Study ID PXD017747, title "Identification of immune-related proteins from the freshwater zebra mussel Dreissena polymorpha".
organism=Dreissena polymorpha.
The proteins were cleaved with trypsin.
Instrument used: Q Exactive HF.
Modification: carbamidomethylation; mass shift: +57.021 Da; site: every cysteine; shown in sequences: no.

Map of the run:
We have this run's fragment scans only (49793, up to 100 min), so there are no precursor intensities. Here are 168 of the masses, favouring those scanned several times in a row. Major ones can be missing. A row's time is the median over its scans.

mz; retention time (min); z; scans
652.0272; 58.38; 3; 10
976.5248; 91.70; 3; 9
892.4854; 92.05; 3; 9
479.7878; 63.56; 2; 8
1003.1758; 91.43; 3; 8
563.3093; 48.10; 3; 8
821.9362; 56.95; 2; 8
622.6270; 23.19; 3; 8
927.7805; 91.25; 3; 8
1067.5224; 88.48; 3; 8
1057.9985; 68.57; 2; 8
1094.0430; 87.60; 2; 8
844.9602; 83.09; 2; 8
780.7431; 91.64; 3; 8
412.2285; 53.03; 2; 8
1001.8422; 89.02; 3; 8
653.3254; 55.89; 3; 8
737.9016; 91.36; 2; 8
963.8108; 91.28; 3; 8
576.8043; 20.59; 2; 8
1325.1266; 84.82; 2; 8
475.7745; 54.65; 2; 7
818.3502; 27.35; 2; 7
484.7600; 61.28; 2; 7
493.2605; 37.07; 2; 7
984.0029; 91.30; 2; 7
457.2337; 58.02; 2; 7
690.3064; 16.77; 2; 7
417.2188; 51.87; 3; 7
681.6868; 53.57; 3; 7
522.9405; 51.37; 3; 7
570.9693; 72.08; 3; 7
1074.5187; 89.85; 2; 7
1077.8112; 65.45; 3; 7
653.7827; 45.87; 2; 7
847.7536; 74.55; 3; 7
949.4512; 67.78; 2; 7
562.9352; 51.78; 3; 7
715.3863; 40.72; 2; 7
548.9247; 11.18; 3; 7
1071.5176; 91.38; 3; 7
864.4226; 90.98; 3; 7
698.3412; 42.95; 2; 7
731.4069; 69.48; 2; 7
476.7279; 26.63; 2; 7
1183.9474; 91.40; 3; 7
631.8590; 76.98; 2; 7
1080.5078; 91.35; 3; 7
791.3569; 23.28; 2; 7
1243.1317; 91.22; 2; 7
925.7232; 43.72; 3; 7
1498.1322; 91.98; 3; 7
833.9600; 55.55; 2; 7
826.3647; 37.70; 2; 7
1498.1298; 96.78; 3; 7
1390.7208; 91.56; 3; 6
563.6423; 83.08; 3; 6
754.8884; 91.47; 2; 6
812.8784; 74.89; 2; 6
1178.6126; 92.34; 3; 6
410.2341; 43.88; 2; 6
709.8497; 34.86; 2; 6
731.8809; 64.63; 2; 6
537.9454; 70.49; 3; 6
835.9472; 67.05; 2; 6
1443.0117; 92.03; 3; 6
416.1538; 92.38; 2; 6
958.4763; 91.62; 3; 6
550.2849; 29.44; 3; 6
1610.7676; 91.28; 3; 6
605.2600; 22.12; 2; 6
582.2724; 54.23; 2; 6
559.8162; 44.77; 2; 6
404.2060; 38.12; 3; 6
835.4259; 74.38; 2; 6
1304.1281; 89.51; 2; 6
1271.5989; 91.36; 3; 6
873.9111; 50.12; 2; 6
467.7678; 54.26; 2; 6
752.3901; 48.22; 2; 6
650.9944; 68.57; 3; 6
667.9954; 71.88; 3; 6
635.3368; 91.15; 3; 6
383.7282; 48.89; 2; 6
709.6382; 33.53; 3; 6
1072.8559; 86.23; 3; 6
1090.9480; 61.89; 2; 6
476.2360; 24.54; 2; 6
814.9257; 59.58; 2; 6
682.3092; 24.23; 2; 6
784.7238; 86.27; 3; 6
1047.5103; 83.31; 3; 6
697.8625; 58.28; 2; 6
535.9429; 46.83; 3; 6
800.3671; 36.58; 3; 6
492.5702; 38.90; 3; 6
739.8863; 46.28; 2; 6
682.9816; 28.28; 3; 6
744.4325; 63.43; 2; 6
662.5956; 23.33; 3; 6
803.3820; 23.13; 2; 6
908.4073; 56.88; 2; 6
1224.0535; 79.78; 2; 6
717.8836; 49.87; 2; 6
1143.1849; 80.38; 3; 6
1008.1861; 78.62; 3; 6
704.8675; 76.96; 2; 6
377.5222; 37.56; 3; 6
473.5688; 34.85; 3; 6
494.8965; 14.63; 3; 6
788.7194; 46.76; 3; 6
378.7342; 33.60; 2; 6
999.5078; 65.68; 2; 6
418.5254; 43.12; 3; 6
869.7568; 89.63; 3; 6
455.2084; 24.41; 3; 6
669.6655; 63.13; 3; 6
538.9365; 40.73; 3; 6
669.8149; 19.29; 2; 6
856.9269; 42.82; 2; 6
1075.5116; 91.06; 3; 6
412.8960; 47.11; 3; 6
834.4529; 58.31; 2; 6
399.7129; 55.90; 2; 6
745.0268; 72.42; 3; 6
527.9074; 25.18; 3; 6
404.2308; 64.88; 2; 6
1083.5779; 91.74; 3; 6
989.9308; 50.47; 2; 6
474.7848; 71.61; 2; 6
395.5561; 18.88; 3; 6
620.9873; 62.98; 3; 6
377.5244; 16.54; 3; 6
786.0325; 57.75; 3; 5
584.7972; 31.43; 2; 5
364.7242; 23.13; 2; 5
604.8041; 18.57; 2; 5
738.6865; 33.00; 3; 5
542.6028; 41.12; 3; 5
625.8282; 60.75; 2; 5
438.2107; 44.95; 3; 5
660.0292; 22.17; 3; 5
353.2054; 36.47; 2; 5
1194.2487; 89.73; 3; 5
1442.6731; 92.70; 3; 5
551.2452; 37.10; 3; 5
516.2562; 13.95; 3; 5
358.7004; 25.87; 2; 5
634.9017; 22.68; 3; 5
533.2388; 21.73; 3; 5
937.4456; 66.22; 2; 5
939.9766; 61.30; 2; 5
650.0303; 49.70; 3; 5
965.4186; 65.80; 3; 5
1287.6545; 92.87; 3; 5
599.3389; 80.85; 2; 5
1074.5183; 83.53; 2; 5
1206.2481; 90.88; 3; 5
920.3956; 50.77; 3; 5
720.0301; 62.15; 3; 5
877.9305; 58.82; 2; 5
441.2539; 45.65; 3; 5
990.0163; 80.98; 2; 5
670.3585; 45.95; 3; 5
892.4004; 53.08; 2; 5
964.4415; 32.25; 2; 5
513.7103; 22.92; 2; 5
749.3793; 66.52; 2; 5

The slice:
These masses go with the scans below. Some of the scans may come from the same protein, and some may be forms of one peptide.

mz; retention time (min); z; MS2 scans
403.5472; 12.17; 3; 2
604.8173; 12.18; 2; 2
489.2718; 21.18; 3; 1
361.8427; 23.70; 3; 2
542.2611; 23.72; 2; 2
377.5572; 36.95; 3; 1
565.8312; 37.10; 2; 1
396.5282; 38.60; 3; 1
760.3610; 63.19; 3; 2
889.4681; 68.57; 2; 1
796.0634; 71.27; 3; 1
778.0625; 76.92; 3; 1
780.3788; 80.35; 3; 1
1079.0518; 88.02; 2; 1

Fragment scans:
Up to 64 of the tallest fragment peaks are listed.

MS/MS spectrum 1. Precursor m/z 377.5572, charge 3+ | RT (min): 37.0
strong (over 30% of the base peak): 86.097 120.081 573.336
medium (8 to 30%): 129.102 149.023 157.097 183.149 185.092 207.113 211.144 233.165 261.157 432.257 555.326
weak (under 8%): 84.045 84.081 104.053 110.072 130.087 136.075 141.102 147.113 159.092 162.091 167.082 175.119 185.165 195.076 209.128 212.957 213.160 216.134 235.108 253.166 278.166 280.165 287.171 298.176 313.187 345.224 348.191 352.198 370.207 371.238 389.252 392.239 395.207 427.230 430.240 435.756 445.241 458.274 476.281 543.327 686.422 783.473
Annotated peaks:
imm(K-NH3) 84.081
imm(L/I) 86.097
imm(F) 120.081
y1-H2O 129.102
y1-NH3 130.087
y1 147.113
int SP-CO 157.097
int SP-H2O 167.082
int PL-CO 183.149
int SP 185.092
int FS-CO 207.113
int PL 211.144
int SK 216.134
a2 233.165
int FS 235.108
b2 261.157
y6-H2O(2+) 278.166
int SPL-H2O 280.165
y6(2+) 287.171
int SPL 298.176
int PSK 313.187
b3 348.191
int PSKG 370.207
y4-H2O 371.238
y4 389.252
y8(2+) 392.239
b4-H2O 427.230
b8(2+) 435.756
b4 445.241
y5-H2O 458.274
y5 476.281
y6-H2O 555.326
y6 573.336
y7 686.422
y8 783.473
First choice: IFSPLPSKGGK [99%]

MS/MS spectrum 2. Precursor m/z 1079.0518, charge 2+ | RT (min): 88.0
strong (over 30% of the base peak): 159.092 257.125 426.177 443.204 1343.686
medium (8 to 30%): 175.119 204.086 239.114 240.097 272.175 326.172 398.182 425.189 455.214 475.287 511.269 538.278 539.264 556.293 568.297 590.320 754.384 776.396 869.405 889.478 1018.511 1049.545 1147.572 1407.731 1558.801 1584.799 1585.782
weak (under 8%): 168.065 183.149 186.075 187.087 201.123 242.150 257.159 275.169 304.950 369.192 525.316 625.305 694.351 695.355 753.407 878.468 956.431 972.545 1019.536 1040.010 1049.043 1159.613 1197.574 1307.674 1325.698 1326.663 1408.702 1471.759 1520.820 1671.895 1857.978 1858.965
Annotated peaks: no assignments
First choice: unknown

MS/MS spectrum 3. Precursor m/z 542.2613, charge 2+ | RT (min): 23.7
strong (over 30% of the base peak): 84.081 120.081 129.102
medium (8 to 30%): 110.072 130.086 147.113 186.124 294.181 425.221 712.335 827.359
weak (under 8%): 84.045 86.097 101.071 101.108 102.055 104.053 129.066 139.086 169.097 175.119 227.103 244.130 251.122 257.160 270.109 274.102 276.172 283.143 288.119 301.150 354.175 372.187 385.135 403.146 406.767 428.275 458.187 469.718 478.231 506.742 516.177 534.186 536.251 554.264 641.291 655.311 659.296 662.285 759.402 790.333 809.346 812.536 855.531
Annotated peaks:
imm(E-H2O) 84.045
imm(K-NH3) 84.081
a2 101.071
imm(K) 101.108
imm(E) 102.055
imm(M) 104.053
imm(F) 120.081
b2 129.066
y1-H2O 129.102
y1-NH3 130.086
y1 147.113
int GK 186.124
int KD 244.130
b3 257.160
int GTE-H2O 270.109
int DGT 274.102
y2-H2O 276.172
int GTE 288.119
y2 294.181
int GKD 301.150
b4-H2O 354.175
b4 372.187
int DGTE 403.146
y3 425.221
y8-NH3(2+) 469.718
y8(2+) 478.231
y9(2+) 506.742
y4-H2O 536.251
y4 554.264
b7-H2O 641.291
y5 655.311
b7 659.296
y6 712.335
b8 790.333
y7-H2O 809.346
y7 827.359
First choice: AGKDGTEMFK [99%]

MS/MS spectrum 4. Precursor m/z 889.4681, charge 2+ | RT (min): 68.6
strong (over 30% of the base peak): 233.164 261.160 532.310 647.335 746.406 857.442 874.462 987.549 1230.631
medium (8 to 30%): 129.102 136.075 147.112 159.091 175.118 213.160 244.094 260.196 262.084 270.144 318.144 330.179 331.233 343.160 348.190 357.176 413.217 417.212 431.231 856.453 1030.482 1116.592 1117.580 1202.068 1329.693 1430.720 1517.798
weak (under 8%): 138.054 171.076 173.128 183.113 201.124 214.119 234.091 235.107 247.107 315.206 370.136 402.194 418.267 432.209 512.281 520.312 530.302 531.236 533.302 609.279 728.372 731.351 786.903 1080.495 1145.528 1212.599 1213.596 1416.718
Annotated peaks:
y1-H2O 129.102
y1 147.112
int TV-CO 173.128
int TV-H2O 183.113
int TV 201.124
int VN 214.119
a2 233.164
int FS 235.107
int NE 244.094
y2 260.196
b2 261.160
b3-H2O 330.179
y3 331.233
int VNE 343.160
b3 348.190
int NEI 357.176
y4 418.267
b4-H2O 431.231
b5-H2O 530.302
y5 532.310
y6 647.335
y7 746.406
y8-H2O 856.453
y8-NH3 857.442
y8 874.462
y9 987.549
y10 1116.592
y11-H2O 1212.599
y11-NH3 1213.596
y11 1230.631
y12 1329.693
y14 1517.798
First choice: LFSTVNEIQVDNSALK [75%]; other [25%]

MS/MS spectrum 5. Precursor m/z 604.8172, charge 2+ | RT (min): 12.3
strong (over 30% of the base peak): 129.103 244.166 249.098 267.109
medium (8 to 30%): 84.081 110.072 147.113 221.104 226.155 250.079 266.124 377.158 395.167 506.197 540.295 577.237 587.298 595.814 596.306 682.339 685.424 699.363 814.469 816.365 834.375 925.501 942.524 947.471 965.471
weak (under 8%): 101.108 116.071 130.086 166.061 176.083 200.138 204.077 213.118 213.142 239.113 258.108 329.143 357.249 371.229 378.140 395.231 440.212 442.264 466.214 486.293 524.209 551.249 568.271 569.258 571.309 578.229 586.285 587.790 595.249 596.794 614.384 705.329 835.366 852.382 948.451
Annotated peaks:
imm(K-NH3) 84.081
imm(K) 101.108
y1-H2O 129.103
y1-NH3 130.086
y1 147.113
y2-H2O 226.155
y2 244.166
y3 357.249
int KEI 371.229
y4 486.293
b5-H2O 577.237
b5 595.249
parent-H2O(2+) 595.814
parent-NH3(2+) 596.306
y5 614.384
b6-H2O 705.329
b7-H2O 834.375
b7-NH3 835.366
b7 852.382
b8-H2O 947.471
b8-NH3 948.451
b8 965.471
First choice: FLCSSKEIPK [90%]

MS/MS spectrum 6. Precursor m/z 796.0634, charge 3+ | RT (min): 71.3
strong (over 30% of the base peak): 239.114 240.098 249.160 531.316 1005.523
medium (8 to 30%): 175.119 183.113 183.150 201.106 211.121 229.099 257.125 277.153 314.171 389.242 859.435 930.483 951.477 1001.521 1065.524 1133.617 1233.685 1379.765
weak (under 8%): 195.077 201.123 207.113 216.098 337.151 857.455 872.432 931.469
Annotated peaks:
int PM-CO 201.106
int TN 216.098
int PM 229.099
b2-H2O 239.114
b2-NH3 240.098
b2 257.125
b3-NH3 337.151
y3 389.242
y15(2+) 857.455
y17(2+) 951.477
y9 1005.523
y19(2+) 1065.524
y10 1133.617
y12 1379.765
First choice: QQPMSTNGYFVKPIFGSDLEK [90%]

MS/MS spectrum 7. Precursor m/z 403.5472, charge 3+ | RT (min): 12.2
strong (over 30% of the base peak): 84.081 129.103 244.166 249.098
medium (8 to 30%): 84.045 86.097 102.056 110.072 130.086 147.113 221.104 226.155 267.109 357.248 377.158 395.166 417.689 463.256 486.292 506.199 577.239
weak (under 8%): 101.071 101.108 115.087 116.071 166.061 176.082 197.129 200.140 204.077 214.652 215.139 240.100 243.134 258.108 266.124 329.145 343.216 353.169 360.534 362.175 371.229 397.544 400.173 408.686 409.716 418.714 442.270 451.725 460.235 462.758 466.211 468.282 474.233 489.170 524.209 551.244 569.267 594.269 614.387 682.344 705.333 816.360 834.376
Same neutral mass as scan 5, in a different charge state and at about the same time. The peaks in common include that scan's y1, y2, y3, y4 and y5.
Annotated peaks:
imm(E-H2O) 84.045
imm(K-NH3) 84.081
imm(L/I) 86.097
imm(K) 101.108
imm(E) 102.056
y1-H2O 129.103
y1-NH3 130.086
y1 147.113
y2-H2O 226.155
y2 244.166
b6-H2O(2+) 353.169
y3 357.248
b6(2+) 362.175
int KEI 371.229
parent-H2O(3+) 397.544
y4-H2O 468.282
b8-H2O(2+) 474.233
y4 486.292
b5-H2O 577.239
y5 614.387
b6-H2O 705.333
b7-H2O 834.376
First choice: FLCSSKEIPK [90%]

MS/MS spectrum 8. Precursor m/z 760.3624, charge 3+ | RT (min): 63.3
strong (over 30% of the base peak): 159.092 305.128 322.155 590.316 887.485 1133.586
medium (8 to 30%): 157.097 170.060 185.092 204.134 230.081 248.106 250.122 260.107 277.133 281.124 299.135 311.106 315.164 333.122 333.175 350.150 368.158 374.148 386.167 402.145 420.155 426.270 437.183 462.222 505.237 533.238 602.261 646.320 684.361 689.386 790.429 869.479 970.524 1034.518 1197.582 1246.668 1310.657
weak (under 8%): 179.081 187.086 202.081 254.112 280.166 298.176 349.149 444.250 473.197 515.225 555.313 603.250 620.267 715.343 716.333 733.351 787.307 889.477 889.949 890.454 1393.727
Annotated peaks:
int SP-CO 157.097
imm(W) 159.092
int SP 185.092
int SN 202.081
y2 204.134
int PTV-H2O 280.166
int PSN-H2O 281.124
int PTV 298.176
int PSN 299.135
int YM[+15.9949] 311.106
y3-H2O 315.164
a2 322.155
y3 333.175
int NSF 349.149
b2 350.150
int SPSN 386.167
int PTVK 426.270
b3 437.183
y8(2+) 444.250
y4 462.222
int PSNSF 533.238
int PTVKE 555.313
y5 590.316
b5-H2O 603.250
int PSNSFI 646.320
y6 689.386
y7 790.429
y8-H2O 869.479
y8 887.485
y9-CH4SO 970.524
y9 1034.518
y10-CH4SO 1133.586
y10 1197.582
y11-CH4SO 1246.668
y11 1310.657
y12-CH4SO 1393.727
First choice: WYSPSNSFIYM[+15.9949]PTVKEEGK [75%]; other [25%]

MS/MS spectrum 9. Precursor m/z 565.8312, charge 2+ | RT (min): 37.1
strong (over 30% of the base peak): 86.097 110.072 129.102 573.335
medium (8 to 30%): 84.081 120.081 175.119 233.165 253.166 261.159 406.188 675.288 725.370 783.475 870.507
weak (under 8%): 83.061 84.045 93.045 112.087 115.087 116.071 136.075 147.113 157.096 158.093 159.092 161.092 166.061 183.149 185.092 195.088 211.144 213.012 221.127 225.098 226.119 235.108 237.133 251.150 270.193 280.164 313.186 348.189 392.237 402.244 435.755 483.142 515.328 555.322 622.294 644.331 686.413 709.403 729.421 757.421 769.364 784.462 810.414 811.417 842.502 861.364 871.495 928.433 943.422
Same neutral mass as scan 1, in a different charge state and at about the same time. The peaks in common include scan 1's b2, b3, b8(2+), y1, y6, y7, y8 and y8(2+).
Annotated peaks:
imm(K-NH3) 84.081
imm(L/I) 86.097
imm(F) 120.081
y1-H2O 129.102
y1 147.113
a2 233.165
b2 261.159
int PSK 313.186
b3 348.189
y8(2+) 392.237
b8(2+) 435.755
y6-H2O 555.322
y6 573.335
y7 686.413
y8 783.475
b8 870.507
First choice: IFSPLPSKGGK [99%]

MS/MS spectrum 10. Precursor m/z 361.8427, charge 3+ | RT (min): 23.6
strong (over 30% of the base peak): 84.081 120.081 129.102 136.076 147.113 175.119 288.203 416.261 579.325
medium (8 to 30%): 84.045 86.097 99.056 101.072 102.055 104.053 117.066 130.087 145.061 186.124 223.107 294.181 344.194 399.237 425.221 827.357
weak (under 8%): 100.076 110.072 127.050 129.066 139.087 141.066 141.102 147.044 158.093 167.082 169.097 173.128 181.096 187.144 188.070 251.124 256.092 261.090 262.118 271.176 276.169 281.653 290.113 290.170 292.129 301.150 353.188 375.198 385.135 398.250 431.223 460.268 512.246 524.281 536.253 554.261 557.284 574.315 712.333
The same neutral mass as scan 3, in a different charge state and at about the same time. Recurring here: scan 3's b2, y1, y2, y3, y4, y6 and y7.
Annotated peaks:
imm(E-H2O) 84.045
imm(K-NH3) 84.081
a2 101.072
imm(E) 102.055
imm(M) 104.053
b3-H2O(2+) 120.081
b2 129.066
y1-H2O 129.102
y1-NH3 130.087
y1 147.113
y2-H2O 276.169
y2 294.181
int GKD 301.150
y3 425.221
b6-H2O 512.246
y4-H2O 536.253
y4 554.261
y6 712.333
y7 827.357
First choice: AGKDGTEMFK [99%]

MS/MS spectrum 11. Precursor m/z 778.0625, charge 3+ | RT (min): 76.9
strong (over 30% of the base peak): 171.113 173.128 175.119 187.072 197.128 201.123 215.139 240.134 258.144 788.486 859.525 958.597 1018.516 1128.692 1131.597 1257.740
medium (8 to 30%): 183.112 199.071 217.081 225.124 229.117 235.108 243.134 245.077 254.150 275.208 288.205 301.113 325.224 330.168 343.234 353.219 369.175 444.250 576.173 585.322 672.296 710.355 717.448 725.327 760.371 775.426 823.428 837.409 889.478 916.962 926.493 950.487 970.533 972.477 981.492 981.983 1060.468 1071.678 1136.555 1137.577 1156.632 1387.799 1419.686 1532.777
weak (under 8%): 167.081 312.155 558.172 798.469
Annotated peaks: no assignments
First choice: no confident match

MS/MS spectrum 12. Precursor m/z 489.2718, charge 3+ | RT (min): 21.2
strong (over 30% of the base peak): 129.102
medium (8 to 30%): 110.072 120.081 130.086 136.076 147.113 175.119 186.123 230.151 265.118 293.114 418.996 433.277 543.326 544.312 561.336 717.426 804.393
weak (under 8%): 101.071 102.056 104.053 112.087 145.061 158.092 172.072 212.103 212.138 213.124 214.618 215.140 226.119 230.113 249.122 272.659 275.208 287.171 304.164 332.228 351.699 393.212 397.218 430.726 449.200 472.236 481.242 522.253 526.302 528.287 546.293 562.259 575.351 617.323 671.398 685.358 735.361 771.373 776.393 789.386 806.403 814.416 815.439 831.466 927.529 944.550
Annotated peaks:
imm(Q) 101.071
imm(E) 102.056
y1-H2O 129.102
y1-NH3 130.086
imm(Y) 136.076
y1 147.113
b2-H2O 212.138
b2-NH3 213.124
b2 230.151
y5-NH3(2+) 272.659
y2 275.208
int TGK 287.171
y3 332.228
b3 393.212
y4 433.277
b4 522.253
y5-H2O 543.326
y5-NH3 544.312
y5 561.336
b5-H2O 617.323
y7 717.426
b7-NH3 789.386
b7 806.403
y8 831.466
y9-NH3 927.529
y9 944.550
First choice: TKYELNGVQTGKK [99%]

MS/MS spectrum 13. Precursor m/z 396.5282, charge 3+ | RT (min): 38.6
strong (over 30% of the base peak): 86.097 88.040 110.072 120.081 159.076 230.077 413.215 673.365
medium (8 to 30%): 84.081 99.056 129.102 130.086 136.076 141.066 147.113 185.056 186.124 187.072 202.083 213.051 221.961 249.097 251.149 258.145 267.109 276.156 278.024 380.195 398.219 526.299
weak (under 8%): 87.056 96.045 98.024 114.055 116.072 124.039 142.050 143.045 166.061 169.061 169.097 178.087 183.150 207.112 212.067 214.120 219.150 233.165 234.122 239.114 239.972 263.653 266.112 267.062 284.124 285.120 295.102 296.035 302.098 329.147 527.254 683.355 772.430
Annotated peaks: no assignments
First choice: no reliable match

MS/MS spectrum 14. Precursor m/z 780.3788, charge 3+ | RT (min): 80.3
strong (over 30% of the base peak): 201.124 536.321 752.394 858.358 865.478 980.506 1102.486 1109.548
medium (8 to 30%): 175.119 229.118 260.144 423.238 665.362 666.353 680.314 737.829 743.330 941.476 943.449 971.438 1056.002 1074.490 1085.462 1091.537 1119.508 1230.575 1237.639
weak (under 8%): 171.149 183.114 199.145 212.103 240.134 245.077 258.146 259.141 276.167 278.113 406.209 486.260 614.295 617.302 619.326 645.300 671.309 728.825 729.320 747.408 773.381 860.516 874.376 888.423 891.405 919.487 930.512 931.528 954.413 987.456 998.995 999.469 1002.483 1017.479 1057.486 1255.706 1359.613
Annotated peaks:
y1 175.119
a2 201.124
b2 229.118
int KE-H2O 240.134
int DE 245.077
int KE 258.146
y2-NH3 259.141
int MK 260.144
y2 276.167
y3-NH3 406.209
y3 423.238
y4 536.321
y10(2+) 619.326
y5 665.362
b11-H2O(2+) 671.309
b11(2+) 680.314
b12-H2O(2+) 728.825
b12-NH3(2+) 729.320
b12(2+) 737.829
b6 743.330
y6 752.394
b7 858.358
y7 865.478
y15(2+) 941.476
a8 943.449
b8-NH3 954.413
b8 971.438
y8 980.506
y16(2+) 998.995
y17(2+) 1056.002
b18-NH3(2+) 1074.490
b9-NH3 1085.462
y9-H2O 1091.537
b9 1102.486
y9 1109.548
b10 1230.575
y10 1237.639
b11 1359.613
First choice: DLNDERDLMKEDISELFTR [75%]; other [25%]

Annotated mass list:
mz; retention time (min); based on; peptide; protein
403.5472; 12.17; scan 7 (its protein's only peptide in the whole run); FLCSSKEIPK; J domain-containing protein (A0A9D4JPU2) (rests on one peptide)
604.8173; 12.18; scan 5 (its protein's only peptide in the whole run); FLCSSKEIPK; J domain-containing protein (A0A9D4JPU2) (rests on one peptide)
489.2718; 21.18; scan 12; TKYELNGVQTGKK; Cystatin domain-containing protein (A0A9D4CI23)
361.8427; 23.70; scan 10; AGKDGTEMFK; Cystatin domain-containing protein (A0A9D4CI23)
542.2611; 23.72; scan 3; AGKDGTEMFK; Cystatin domain-containing protein (A0A9D4CI23)
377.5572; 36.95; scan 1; IFSPLPSKGGK; Cystatin domain-containing protein (A0A9D4CI23)
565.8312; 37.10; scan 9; IFSPLPSKGGK; Cystatin domain-containing protein (A0A9D4CI23)
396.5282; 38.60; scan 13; unknown; -
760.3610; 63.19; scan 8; WYSPSNSFIYM[+15.9949]PTVKEEGK (uncertain); -
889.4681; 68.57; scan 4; LFSTVNEIQVDNSALK (uncertain); -
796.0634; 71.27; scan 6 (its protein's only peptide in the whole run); QQPMSTNGYFVKPIFGSDLEK; Uncharacterized protein (A0A9D4HH16) (rests on one peptide)
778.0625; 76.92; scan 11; unknown; -
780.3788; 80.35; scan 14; DLNDERDLMKEDISELFTR (uncertain); -
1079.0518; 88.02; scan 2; unknown; -

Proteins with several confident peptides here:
- Scans 1, 3, 9, 10 and 12: 3 peptides of Cystatin domain-containing protein (DPMN_051146, A0A9D4CI23). These scans cover residues 34-43 and 74-97 of its 105 residues.